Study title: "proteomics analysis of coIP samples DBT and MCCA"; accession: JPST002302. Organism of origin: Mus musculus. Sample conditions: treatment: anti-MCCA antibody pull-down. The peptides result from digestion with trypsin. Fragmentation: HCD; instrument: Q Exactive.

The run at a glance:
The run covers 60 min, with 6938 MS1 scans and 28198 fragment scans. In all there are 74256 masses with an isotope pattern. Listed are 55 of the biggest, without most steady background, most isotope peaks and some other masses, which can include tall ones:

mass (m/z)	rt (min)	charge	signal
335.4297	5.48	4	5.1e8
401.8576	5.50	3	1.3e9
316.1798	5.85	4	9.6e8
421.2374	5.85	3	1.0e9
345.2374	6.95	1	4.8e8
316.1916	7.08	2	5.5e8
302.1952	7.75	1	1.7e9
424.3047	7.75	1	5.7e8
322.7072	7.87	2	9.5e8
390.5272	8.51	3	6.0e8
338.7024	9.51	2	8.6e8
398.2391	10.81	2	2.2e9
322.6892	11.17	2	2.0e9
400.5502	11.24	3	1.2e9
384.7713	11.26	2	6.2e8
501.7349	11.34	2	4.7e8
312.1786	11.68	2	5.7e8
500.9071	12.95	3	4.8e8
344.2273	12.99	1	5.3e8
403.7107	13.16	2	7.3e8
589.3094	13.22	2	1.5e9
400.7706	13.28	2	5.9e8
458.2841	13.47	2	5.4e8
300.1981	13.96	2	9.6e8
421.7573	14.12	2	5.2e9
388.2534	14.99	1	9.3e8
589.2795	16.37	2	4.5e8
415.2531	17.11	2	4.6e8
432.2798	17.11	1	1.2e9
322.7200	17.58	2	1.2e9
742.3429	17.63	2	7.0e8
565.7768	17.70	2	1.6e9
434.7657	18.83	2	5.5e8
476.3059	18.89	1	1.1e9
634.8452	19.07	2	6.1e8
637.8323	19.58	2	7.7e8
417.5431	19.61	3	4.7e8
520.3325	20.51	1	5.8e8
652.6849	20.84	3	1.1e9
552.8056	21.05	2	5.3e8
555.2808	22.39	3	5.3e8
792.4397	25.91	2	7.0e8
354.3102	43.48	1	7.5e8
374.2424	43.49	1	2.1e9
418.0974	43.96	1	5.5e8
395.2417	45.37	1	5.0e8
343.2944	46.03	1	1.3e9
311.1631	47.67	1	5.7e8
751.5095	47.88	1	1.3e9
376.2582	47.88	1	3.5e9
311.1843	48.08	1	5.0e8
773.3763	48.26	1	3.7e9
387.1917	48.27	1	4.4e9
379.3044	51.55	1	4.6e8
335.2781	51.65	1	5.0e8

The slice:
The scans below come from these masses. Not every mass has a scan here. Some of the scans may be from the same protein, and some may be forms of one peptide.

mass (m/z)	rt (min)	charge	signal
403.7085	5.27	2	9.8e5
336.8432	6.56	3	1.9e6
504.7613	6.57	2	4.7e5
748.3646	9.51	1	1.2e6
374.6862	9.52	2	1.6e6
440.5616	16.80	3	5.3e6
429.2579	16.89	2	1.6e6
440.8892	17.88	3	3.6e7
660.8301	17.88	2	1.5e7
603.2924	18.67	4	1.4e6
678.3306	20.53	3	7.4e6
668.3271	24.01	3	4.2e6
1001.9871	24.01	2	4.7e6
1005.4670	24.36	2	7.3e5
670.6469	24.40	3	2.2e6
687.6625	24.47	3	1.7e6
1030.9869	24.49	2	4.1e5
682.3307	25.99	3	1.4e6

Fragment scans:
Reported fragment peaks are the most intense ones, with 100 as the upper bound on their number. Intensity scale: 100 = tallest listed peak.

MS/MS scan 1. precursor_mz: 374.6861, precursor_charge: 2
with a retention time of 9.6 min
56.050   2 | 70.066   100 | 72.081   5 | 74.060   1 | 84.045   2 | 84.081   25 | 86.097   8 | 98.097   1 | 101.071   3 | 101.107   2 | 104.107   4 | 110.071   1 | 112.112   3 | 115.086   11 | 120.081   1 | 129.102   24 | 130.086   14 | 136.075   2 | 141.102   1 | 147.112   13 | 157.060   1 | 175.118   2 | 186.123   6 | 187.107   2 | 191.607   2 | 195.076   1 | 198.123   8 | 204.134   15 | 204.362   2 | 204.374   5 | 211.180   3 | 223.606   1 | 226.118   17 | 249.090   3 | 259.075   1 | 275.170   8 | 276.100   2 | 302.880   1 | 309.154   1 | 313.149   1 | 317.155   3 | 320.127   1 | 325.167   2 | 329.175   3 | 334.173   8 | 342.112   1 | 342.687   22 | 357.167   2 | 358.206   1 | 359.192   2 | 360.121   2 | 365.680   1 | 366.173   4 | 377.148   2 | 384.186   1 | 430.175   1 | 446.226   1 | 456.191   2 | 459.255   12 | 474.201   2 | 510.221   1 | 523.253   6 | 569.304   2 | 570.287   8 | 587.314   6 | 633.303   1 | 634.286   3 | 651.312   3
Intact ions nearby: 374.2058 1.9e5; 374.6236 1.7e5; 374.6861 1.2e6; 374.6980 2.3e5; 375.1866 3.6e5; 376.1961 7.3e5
Assignments: 147.112 y_1 +K; 204.134 y_2 +G; 275.170 y_3 +A; 523.253 y_5 +M(ox)T; 651.312 y_6 +Q; 226.118 b_2 +PQ; 474.201 b_4 +M(ox)T; 129.102 y_1-H2O; 130.086 y_1-NH3; 186.123 y_2-H2O; 187.107 y_2-NH3; 358.206 y_4-H2O; 359.192 y_4-NH3; 459.255 y_5-CH4SO; 587.314 y_6-CH4SO; 633.303 y_6-H2O; 634.286 y_6-NH3; 317.155 y_6-H2O^2+; 309.154 b_3-CH4SO; 456.191 b_4-H2O; 198.123 a_2; 342.687 p-CH4SO^2+; 365.680 p-H2O^2+; 366.173 p-NH3^2+; 249.090 int. M(ox)T; 276.100 int. QM(ox); 320.127 int. M(ox)TA; 377.148 int. QM(ox)T; 70.066 imm(P); 74.060 imm(T); 84.045 imm(Q-NH3); 84.081 imm(K-NH3); 101.071 imm(Q); 101.107 imm(K)
Peptide: PQM(ox)TAGK
Probability correct: 0.99

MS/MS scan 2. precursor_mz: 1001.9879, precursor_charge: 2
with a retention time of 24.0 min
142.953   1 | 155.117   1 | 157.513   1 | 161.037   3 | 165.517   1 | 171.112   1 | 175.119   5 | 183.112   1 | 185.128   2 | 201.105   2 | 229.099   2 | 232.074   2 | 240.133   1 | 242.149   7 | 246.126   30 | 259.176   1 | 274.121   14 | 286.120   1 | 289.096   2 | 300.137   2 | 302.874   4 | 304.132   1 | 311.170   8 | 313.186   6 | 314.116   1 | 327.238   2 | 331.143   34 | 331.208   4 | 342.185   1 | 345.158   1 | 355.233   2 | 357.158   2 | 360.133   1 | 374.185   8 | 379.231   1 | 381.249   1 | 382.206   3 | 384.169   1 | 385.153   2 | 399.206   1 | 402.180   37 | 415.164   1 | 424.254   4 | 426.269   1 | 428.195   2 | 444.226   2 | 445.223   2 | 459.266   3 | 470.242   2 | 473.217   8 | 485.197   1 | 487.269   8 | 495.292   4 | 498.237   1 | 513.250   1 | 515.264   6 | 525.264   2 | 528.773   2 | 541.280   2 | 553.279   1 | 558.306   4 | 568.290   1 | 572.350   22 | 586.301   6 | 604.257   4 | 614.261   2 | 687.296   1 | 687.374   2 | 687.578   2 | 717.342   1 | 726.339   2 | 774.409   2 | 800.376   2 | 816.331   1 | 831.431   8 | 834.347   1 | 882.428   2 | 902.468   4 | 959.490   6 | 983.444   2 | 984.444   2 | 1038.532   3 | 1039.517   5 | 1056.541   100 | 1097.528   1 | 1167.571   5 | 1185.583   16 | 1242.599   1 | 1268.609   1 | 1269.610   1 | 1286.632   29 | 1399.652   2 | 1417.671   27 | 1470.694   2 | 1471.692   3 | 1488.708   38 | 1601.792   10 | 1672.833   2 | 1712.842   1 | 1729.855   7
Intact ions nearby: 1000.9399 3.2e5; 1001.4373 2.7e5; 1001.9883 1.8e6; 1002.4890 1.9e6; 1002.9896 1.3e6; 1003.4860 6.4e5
Assignments: 175.119 y_1 +R; 331.208 y_3 +GV; 459.266 y_4 +Q; 572.350 y_5 +L; 687.374 y_6 +D; 774.409 y_7 +S; 831.431 y_8 +G; 902.468 y_9 +A; 959.490 y_10 +G; 1056.541 y_11 +P; 528.773 y_11^2+; 1185.583 y_12 +E; 1286.632 y_13 +T; 1417.671 y_14 +M; 1488.708 y_15 +A; 1601.792 y_16 +I; 1672.833 y_17 +A; 1729.855 y_18 +G; 274.121 b_2 +C(cam)I; 331.143 b_3 +G; 402.180 b_4 +A; 515.264 b_5 +I; 586.301 b_6 +A; 717.342 b_7 +M; 1038.532 y_11-H2O; 1039.517 y_11-NH3; 1167.571 y_12-H2O; 1268.609 y_13-H2O; 1269.610 y_13-NH3; 1399.652 y_14-H2O; 1470.694 y_15-H2O; 1471.692 y_15-NH3; 384.169 b_4-H2O; 568.290 b_6-H2O; 800.376 b_8-H2O; 246.126 a_2; 374.185 a_4; 487.269 a_5; 558.306 a_6; 171.112 int. IG; 185.128 int. AI; 242.149 int. LQ; 286.120 int. AMT-H2O; 304.132 int. AMT; 313.186 int. GAIA; 355.233 int. IGAI; 485.197 int. PGAGSD
Peptide: C(cam)IGAIAMTEPGAGSDLQGVR
Probability correct: 0.99

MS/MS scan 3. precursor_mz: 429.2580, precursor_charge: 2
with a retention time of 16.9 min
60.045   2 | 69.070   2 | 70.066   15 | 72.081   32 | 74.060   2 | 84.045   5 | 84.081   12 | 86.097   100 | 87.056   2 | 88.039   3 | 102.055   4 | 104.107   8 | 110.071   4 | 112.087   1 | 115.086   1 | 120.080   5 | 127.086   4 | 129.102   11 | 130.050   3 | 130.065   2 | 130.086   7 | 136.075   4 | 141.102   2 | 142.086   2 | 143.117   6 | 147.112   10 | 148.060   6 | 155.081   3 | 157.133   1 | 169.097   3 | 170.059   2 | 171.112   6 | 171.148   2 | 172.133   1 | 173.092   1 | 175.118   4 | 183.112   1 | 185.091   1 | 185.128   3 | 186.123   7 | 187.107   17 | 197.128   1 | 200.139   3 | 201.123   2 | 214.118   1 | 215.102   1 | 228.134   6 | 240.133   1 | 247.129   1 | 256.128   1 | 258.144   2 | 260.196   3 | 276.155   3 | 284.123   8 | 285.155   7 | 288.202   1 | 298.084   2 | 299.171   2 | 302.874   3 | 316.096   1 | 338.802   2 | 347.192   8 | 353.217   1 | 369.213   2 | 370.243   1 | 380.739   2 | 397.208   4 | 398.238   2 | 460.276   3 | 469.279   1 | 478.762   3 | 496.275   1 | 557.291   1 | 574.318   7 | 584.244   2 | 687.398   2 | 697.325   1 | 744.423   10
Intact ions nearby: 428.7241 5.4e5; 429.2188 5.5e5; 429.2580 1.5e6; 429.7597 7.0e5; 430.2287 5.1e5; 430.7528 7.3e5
Assignments: 147.112 y_1 +K; 276.155 y_2 +E; 347.192 y_3 +A; 460.276 y_4 +I; 574.318 y_5 +N; 687.398 y_6 +I; 744.423 y_7 +G; 171.112 b_2 +LG; 398.238 b_4 +IN; 129.102 y_1-H2O; 130.086 y_1-NH3; 258.144 y_2-H2O; 557.291 y_5-NH3; 143.117 a_2; 370.243 a_4; 157.133 int. IA-CO; 185.128 int. IA; 200.139 int. IN-CO; 228.134 int. IN; 285.155 int. GIN; 299.171 int. NIA; 84.045 imm(E-H2O); 84.081 imm(K-NH3); 86.097 imm(L/I); 87.056 imm(N); 102.055 imm(E)
Peptide: LGINIAEK
Probability correct: 0.99

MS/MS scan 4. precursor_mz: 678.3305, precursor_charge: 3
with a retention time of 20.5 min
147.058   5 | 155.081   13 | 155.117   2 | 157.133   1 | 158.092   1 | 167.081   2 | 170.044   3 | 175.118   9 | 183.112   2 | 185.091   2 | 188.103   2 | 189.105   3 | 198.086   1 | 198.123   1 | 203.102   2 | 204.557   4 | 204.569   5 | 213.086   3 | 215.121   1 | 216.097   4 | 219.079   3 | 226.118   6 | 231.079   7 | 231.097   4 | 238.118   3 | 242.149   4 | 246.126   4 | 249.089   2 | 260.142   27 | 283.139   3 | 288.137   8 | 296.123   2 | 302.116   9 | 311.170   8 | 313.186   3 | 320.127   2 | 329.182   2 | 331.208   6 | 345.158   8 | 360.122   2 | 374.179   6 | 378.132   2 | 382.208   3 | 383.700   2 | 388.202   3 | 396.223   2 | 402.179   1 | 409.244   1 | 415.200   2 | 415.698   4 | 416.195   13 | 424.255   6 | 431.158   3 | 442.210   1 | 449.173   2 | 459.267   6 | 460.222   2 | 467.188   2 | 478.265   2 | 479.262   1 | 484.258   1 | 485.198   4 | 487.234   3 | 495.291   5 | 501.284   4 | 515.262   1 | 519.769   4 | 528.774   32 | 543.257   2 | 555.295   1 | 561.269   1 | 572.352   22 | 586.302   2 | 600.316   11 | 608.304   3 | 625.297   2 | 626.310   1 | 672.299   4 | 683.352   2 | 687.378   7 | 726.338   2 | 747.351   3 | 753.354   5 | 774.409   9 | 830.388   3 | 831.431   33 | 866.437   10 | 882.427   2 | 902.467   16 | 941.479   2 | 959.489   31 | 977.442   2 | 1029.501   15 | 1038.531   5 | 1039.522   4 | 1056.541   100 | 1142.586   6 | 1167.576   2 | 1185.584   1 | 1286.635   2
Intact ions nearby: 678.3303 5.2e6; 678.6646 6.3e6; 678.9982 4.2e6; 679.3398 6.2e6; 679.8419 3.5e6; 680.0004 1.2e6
Compared with scan 2, the neutral mass is about 30.01 Da heavier. The peaks in common include scan 2's y_7, y_8, y_9, y_10, y_11, y_11^2+, y_12 and y_13. Moved by the same mass: scan 2's b_7 to 747.351.
Assignments: 175.118 y_1 +R; 331.208 y_3 +GV; 459.267 y_4 +Q; 572.352 y_5 +L; 687.378 y_6 +D; 774.409 y_7 +S; 831.431 y_8 +G; 902.467 y_9 +A; 959.489 y_10 +G; 1056.541 y_11 +P; 528.774 y_11^2+; 1185.584 y_12 +E; 1286.635 y_13 +T; 288.137 b_2 +C(pam)I; 345.158 b_3 +G; 416.195 b_4 +A; 600.316 b_6 +IA; 747.351 b_7 +M(ox); 977.442 b_9 +TE; 158.092 y_1-NH3; 941.479 y_10-H2O; 1038.531 y_11-H2O; 1039.522 y_11-NH3; 519.769 y_11-H2O^2+; 1167.576 y_12-H2O; 683.352 b_7-CH4SO; 830.388 b_8-H2O; 147.058 a_1; 260.142 a_2; 388.202 a_4; 155.081 int. PG; 198.086 int. AGS-H2O; 203.102 int. TE-CO; 213.086 int. TE-H2O; 216.097 int. AGS; 219.079 int. AM(ox); 226.118 int. PGA; 231.079 int. M(ox)T-H2O; 231.097 int. TE; 242.149 int. LQ; 249.089 int. M(ox)T; 283.139 int. PGAG; 302.116 int. AM(ox)T-H2O; 313.186 int. GAIA; 320.127 int. AM(ox)T; 360.122 int. M(ox)TE-H2O; 378.132 int. M(ox)TE; 449.173 int. AM(ox)TE; 485.198 int. PGAGSD
Peptide: C(pam)IGAIAM(ox)TEPGAGSDLQGVR
Probability correct: 0.70
Also possible: another sequence or form, 0.30

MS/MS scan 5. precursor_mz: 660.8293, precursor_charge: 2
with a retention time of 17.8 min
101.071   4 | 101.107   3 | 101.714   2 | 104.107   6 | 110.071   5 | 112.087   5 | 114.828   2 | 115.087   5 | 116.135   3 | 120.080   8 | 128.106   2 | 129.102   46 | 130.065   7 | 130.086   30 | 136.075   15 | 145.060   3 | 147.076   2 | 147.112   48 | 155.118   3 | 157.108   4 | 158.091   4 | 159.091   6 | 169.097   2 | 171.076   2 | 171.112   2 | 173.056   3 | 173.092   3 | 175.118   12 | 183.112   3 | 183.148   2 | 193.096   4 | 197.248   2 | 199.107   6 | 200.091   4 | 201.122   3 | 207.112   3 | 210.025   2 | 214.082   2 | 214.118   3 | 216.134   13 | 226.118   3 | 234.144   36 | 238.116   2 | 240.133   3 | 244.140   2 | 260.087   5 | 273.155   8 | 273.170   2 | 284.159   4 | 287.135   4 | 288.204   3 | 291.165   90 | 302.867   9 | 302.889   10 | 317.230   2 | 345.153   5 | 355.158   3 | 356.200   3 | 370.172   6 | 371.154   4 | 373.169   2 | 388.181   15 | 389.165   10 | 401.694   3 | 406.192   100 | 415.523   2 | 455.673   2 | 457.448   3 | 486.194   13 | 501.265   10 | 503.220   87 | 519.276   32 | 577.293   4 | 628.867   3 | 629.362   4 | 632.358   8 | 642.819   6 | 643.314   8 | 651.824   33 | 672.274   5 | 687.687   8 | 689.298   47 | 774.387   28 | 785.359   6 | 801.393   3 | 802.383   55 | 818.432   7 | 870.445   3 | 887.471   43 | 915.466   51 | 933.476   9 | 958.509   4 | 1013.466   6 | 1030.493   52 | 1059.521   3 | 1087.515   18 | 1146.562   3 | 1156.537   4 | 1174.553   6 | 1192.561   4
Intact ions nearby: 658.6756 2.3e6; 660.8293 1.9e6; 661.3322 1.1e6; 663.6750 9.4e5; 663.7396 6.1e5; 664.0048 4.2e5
Assignments: 147.112 y_1 +K; 234.144 y_2 +S; 291.165 y_3 +G; 406.192 y_4 +N(deam); 519.276 y_5 +L; 632.358 y_6 +I; 818.432 y_7 +W; 244.140 b_2 +RS; 503.220 b_5 +GSD; 689.298 b_6 +W; 345.153 b_6^2+; 802.383 b_7 +I; 401.694 b_7^2+; 915.466 b_8 +L; 1030.493 b_9 +N(deam); 1087.515 b_10 +G; 1174.553 b_11 +S; 129.102 y_1-H2O; 130.086 y_1-NH3; 216.134 y_2-H2O; 273.155 y_3-H2O; 388.181 y_4-H2O; 389.165 y_4-NH3; 501.265 y_5-H2O; 486.194 b_5-NH3; 672.274 b_6-NH3; 785.359 b_7-NH3; 1013.466 b_9-NH3; 1156.537 b_11-H2O; 774.387 a_7; 887.471 a_8; 1059.521 a_10; 651.824 p-H2O^2+; 145.060 int. SG; 173.056 int. N(deam)G; 260.087 int. GSD; 373.169 int. LN(deam)GS; 101.107 imm(K); 112.087 imm(R-NH3); 159.091 imm(W)
Peptide: RSGSDWILN(deam)GSK
Probability correct: 0.99

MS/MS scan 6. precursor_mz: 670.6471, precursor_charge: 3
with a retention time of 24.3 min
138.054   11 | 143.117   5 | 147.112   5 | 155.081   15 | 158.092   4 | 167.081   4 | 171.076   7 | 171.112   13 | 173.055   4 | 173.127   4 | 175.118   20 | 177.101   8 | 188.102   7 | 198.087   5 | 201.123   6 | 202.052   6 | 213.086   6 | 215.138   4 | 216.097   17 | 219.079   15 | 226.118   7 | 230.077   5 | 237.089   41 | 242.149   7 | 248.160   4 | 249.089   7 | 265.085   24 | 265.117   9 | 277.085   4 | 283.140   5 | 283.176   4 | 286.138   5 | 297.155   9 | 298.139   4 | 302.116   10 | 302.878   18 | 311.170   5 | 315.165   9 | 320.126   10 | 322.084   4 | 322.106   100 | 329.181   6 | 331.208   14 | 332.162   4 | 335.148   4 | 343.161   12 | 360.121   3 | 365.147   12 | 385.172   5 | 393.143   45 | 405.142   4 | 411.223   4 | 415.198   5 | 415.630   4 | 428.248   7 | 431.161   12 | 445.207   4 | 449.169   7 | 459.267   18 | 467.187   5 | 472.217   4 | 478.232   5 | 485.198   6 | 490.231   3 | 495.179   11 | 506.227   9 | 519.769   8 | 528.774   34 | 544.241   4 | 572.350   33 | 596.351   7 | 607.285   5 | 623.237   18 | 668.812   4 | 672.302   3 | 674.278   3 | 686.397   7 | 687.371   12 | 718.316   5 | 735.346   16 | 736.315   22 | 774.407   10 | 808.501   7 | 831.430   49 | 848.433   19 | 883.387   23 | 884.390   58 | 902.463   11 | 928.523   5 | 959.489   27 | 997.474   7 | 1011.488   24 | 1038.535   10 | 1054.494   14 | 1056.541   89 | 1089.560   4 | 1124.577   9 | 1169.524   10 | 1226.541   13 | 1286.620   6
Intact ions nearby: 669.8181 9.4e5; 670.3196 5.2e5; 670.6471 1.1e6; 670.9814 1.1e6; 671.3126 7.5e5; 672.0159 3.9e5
Relative to scan 2, this peptide measures about 6.96 Da heavier. Shared peaks include that scan's y_6, y_7, y_8, y_9, y_10, y_11, y_11^2+ and y_13.
Assignments: 175.118 y_1 +R; 331.208 y_3 +GV; 459.267 y_4 +Q; 572.350 y_5 +L; 687.371 y_6 +D; 774.407 y_7 +S; 831.430 y_8 +G; 902.463 y_9 +A; 959.489 y_10 +G; 1056.541 y_11 +P; 528.774 y_11^2+; 1286.620 y_13 +TE; 265.085 b_2 +C(triox)I; 322.106 b_3 +G; 393.143 b_4 +A; 506.227 b_5 +I; 158.092 y_1-NH3; 1038.535 y_11-H2O; 519.769 y_11-H2O^2+; 237.089 a_2; 365.147 a_4; 478.232 a_5; 143.117 int. IG-CO; 155.081 int. PG; 171.112 int. IG; 198.087 int. AGS-H2O; 216.097 int. AGS; 219.079 int. AM(ox); 226.118 int. PGA; 242.149 int. LQ; 249.089 int. M(ox)T; 283.140 int. PGAG; 302.116 int. AM(ox)T-H2O; 320.126 int. AM(ox)T; 332.162 int. IAM(ox); 385.172 int. TEPG; 449.169 int. AM(ox)TE; 485.198 int. PGAGSD
Peptide: C(triox)IGAIAM(ox)TEPGAGSDLQGVR
Probability correct: 0.85
Also possible: another sequence or form, 0.15

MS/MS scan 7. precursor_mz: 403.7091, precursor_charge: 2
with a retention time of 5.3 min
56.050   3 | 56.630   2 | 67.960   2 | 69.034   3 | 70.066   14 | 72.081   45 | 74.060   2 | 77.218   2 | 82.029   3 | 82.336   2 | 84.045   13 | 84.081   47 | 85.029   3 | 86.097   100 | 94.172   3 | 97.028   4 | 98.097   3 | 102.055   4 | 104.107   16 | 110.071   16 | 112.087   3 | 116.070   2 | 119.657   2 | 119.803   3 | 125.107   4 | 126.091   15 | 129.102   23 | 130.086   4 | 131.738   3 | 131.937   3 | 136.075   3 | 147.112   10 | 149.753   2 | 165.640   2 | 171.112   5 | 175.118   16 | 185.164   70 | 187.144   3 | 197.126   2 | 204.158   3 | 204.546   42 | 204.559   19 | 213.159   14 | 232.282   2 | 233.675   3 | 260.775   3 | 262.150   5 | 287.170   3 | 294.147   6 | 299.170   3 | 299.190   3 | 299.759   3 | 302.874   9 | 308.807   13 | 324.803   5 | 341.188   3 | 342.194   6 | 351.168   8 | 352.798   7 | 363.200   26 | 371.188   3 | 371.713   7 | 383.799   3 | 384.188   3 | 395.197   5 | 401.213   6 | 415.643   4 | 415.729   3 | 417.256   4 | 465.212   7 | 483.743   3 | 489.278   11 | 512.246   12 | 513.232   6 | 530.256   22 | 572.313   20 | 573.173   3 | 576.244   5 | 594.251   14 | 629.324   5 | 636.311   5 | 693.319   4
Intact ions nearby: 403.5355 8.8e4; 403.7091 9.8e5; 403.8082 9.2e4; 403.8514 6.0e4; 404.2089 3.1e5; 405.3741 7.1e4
Assignments: 147.112 y_1 +K; 294.147 y_2 +M(ox); 351.168 y_3 +G; 465.212 y_4 +N; 594.251 y_5 +E; 693.319 y_6 +V; 213.159 b_2 +LV; 129.102 y_1-H2O; 130.086 y_1-NH3; 287.170 y_3-CH4SO; 401.213 y_4-CH4SO; 530.256 y_5-CH4SO; 576.244 y_5-H2O; 629.324 y_6-CH4SO; 185.164 a_2; 395.197 p-NH3^2+; 72.081 imm(V); 84.045 imm(E-H2O); 84.081 imm(K-NH3); 86.097 imm(L/I); 102.055 imm(E)
Peptide: LVENGM(ox)K
Probability correct: 0.95

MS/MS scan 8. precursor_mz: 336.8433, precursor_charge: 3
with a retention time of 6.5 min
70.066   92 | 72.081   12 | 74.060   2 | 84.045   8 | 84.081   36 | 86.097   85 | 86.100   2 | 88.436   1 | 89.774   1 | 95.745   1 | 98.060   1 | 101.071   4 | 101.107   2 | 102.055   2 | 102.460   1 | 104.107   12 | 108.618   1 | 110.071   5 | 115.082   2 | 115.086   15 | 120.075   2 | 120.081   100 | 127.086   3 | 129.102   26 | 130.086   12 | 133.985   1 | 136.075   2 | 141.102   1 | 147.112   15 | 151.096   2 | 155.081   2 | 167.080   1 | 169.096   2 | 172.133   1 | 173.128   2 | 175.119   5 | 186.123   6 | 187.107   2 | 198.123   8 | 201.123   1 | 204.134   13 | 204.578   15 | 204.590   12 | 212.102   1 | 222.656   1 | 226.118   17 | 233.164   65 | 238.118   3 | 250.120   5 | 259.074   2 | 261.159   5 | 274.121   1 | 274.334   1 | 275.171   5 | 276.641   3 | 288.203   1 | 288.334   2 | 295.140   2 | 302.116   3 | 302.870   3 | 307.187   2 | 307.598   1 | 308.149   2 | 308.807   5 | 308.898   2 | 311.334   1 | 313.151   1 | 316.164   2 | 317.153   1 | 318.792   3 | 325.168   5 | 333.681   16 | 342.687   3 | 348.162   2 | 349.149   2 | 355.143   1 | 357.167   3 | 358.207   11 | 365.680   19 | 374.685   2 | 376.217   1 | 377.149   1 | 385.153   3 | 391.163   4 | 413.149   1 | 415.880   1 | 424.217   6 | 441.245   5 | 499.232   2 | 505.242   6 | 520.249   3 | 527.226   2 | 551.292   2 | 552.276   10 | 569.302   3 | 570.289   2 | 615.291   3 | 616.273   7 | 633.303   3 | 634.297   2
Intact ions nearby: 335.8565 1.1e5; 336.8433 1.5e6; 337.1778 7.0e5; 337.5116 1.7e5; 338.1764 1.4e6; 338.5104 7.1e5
Against scan 1, the neutral mass is about 260.15 Da heavier. Recurring here: scan 1's y_1, y_2 and y_3.
Assignments: 147.112 y_1 +K; 74.060 y_1^2+; 204.134 y_2 +G; 275.171 y_3 +A; 376.217 y_4 +T; 374.685 y_7^2+ +PQM(ox); 261.159 b_2 +FI; 358.207 b_3 +P; 633.303 b_5 +QM(ox); 129.102 y_1-H2O; 130.086 y_1-NH3; 186.123 y_2-H2O; 187.107 y_2-NH3; 505.242 y_5-H2O; 317.153 y_6-H2O^2+; 342.687 y_7-CH4SO^2+; 365.680 y_7-H2O^2+; 615.291 b_5-H2O; 616.273 b_5-NH3; 233.164 a_2; 198.123 int. PQ-CO; 226.118 int. PQ; 377.149 int. QM(ox)T; 70.066 imm(P); 84.045 imm(Q-NH3); 84.081 imm(K-NH3); 86.097 imm(L/I); 101.071 imm(Q); 101.107 imm(K); 120.081 imm(F)
Peptide: FIPQM(ox)TAGK
Probability correct: 0.98

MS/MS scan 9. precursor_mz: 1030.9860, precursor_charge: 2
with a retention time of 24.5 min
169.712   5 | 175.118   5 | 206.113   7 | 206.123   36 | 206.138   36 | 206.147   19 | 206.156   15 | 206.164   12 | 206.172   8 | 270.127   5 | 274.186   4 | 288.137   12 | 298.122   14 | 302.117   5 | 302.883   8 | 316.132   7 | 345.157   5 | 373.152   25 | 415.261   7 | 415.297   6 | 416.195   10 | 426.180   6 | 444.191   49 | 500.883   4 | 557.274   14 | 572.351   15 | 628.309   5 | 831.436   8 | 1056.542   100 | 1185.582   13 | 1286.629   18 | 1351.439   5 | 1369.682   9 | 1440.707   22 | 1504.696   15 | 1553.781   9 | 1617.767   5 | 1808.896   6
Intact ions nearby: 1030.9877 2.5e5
Compared with scan 6, this peptide measures about 51.04 Da heavier. The peaks in common include that scan's y_1, y_5, y_8, y_11 and y_13. Moved by the same mass: scan 6's b_2 to 316.132, b_3 to 373.152, b_4 to 444.191, b_5 to 557.274.
Assignments: 175.118 y_1 +R; 274.186 y_2 +V; 572.351 y_5 +LQG; 831.436 y_8 +GSD; 1056.542 y_11 +PGA; 1185.582 y_12 +E; 1286.629 y_13 +T; 1504.696 y_15 +AM(ox); 1617.767 y_16 +I; 316.132 b_2 +(ac)-C(cam)I; 373.152 b_3 +G; 444.191 b_4 +A; 557.274 b_5 +I; 628.309 b_6 +A; 1440.707 y_15-CH4SO; 1553.781 y_16-CH4SO; 298.122 b_2-H2O; 426.180 b_4-H2O; 288.137 a_2; 345.157 a_3; 416.195 a_4
Peptide: (ac)-C(cam)IGAIAM(ox)TEPGAGSDLQGVR
Probability correct: 0.85
Also possible: another sequence or form, 0.15

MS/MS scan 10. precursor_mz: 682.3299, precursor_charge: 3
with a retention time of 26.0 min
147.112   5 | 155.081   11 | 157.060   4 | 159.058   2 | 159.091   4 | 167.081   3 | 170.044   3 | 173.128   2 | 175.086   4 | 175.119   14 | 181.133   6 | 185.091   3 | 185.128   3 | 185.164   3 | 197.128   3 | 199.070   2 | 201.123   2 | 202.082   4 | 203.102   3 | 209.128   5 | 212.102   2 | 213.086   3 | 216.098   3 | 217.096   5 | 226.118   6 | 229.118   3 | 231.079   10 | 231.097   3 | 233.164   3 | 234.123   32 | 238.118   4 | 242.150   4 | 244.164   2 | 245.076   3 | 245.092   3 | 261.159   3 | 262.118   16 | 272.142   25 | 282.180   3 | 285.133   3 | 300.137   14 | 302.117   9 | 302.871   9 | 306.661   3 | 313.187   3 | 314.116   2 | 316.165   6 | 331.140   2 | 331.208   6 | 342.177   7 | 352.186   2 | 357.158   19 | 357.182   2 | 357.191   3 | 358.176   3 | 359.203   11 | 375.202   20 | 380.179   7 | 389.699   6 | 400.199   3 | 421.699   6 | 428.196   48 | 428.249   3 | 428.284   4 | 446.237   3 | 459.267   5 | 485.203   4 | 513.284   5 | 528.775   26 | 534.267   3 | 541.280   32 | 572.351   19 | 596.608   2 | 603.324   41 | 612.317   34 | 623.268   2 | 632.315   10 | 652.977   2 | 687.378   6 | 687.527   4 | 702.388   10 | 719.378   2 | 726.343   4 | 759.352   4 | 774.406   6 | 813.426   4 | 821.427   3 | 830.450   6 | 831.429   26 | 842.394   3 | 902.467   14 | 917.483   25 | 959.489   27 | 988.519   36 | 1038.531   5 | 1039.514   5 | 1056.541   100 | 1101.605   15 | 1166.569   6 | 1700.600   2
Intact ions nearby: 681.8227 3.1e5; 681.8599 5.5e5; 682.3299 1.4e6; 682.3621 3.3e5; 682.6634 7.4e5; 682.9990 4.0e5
Compared with scan 9, this peptide measures about 15.99 Da lighter. Recurring here: that scan's y_1, y_5, y_8 and y_11. Moved by the same mass: scan 9's b_2 to 300.137, b_3 to 357.158, b_4 to 428.196, b_5 to 541.280, b_6 to 612.317.
Assignments: 175.119 y_1 +R; 331.208 y_3 +GV; 459.267 y_4 +Q; 572.351 y_5 +L; 687.378 y_6 +D; 774.406 y_7 +S; 831.429 y_8 +G; 902.467 y_9 +A; 959.489 y_10 +G; 1056.541 y_11 +P; 528.775 y_11^2+; 300.137 b_2 +(+26)-C(cam)I; 357.158 b_3 +G; 428.196 b_4 +A; 541.280 b_5 +I; 612.317 b_6 +A; 759.352 b_7 +M(ox); 813.426 y_8-H2O; 1038.531 y_11-H2O; 1039.514 y_11-NH3; 842.394 b_8-H2O; 159.058 a_1; 272.142 a_2; 400.199 a_4; 513.284 a_5; 155.081 int. PG; 185.128 int. AI; 201.123 int. DL-CO; 203.102 int. TE-CO; 213.086 int. TE-H2O; 216.098 int. AGS; 226.118 int. PGA; 229.118 int. DL; 231.097 int. TE; 242.150 int. LQ; 313.187 int. GAIA
Peptide: (+26)-C(cam)IGAIAM(ox)TEPGAGSDLQGVR
Probability correct: 0.90

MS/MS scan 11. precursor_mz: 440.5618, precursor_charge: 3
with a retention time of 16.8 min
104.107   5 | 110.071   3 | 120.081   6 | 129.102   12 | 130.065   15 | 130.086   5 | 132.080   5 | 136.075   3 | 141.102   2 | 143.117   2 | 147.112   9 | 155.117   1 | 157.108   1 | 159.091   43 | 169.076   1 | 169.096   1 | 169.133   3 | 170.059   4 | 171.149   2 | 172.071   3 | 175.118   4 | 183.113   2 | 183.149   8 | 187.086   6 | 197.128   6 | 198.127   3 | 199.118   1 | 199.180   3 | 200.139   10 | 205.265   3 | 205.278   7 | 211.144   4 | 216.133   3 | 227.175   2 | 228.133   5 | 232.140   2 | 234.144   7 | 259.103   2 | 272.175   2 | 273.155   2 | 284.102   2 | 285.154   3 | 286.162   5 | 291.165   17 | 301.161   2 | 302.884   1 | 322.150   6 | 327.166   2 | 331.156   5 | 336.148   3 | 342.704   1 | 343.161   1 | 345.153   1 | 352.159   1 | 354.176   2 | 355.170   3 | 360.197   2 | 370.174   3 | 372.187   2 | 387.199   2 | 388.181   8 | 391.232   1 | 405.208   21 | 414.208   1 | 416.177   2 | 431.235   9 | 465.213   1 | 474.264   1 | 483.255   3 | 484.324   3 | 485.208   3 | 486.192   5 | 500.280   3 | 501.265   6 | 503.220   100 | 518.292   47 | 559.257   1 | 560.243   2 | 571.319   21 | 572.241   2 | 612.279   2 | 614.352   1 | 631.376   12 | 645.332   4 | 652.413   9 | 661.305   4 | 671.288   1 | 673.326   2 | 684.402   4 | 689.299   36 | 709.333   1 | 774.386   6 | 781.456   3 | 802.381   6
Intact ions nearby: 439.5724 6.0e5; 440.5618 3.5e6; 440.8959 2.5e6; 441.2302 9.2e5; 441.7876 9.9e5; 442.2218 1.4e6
Compared with scan 5, this peptide measures about 0.98 Da lighter. The peaks in common include scan 5's b_5, b_6, b_6^2+, b_7, y_1, y_2 and y_3. Shifted by that mass: that scan's y_4 to 405.208, y_5 to 518.292, y_6 to 631.376.
Assignments: 147.112 y_1 +K; 234.144 y_2 +S; 291.165 y_3 +G; 405.208 y_4 +N; 518.292 y_5 +L; 631.376 y_6 +I; 301.161 b_3 +RSG; 503.220 b_5 +SD; 689.299 b_6 +W; 345.153 b_6^2+; 802.381 b_7 +I; 129.102 y_1-H2O; 130.086 y_1-NH3; 216.133 y_2-H2O; 273.155 y_3-H2O; 387.199 y_4-H2O; 388.181 y_4-NH3; 500.280 y_5-H2O; 501.265 y_5-NH3; 614.352 y_6-NH3; 485.208 b_5-H2O; 486.192 b_5-NH3; 671.288 b_6-H2O; 336.148 b_6-H2O^2+; 661.305 a_6; 774.386 a_7; 172.071 int. NG; 199.180 int. IL-CO; 200.139 int. LN-CO; 227.175 int. IL; 228.133 int. LN; 259.103 int. NGS; 285.154 int. LNG; 372.187 int. LNGS; 159.091 imm(W)
Peptide: RSGSDWILNGSK
Probability correct: 0.99

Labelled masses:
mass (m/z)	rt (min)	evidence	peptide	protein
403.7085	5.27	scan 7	LVENGM(ox)K	Acadl
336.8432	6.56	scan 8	FIPQM(ox)TAGK	Acadl
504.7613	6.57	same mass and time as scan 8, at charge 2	FIPQM(ox)TAGK	Acadl
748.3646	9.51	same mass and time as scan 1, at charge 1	PQM(ox)TAGK	Acadl
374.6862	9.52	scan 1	PQM(ox)TAGK	Acadl
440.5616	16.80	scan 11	RSGSDWILNGSK	Acadl
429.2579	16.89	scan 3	LGINIAEK	Acadl
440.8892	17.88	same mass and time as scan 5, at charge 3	RSGSDWILN(deam)GSK	Acadl
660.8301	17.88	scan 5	RSGSDWILN(deam)GSK	Acadl
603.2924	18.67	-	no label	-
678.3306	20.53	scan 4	C(pam)IGAIAM(ox)TEPGAGSDLQGVR (uncertain)	Acadl, if the peptide is right
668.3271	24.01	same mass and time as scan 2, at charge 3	C(cam)IGAIAMTEPGAGSDLQGVR	Acadl
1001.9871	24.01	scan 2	C(cam)IGAIAMTEPGAGSDLQGVR	Acadl
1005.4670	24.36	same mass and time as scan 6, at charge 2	C(triox)IGAIAM(ox)TEPGAGSDLQGVR	Acadl
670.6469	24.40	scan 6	C(triox)IGAIAM(ox)TEPGAGSDLQGVR	Acadl
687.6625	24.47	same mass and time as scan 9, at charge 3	(ac)-C(cam)IGAIAM(ox)TEPGAGSDLQGVR	Acadl
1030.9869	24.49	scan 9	(ac)-C(cam)IGAIAM(ox)TEPGAGSDLQGVR	Acadl
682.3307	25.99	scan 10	(+26)-C(cam)IGAIAM(ox)TEPGAGSDLQGVR	Acadl

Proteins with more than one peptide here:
- Scans 1, 2, 3, 5, 6, 7, 8, 9, 10 and 11: 6 peptides of Long-chain specific acyl-CoA dehydrogenase, mitochondrial (Acadl, P51174). These scans cover residues 99-106, 157-185, 190-201 and 234-240 of its 430 residues. Scan 4 may belong here too.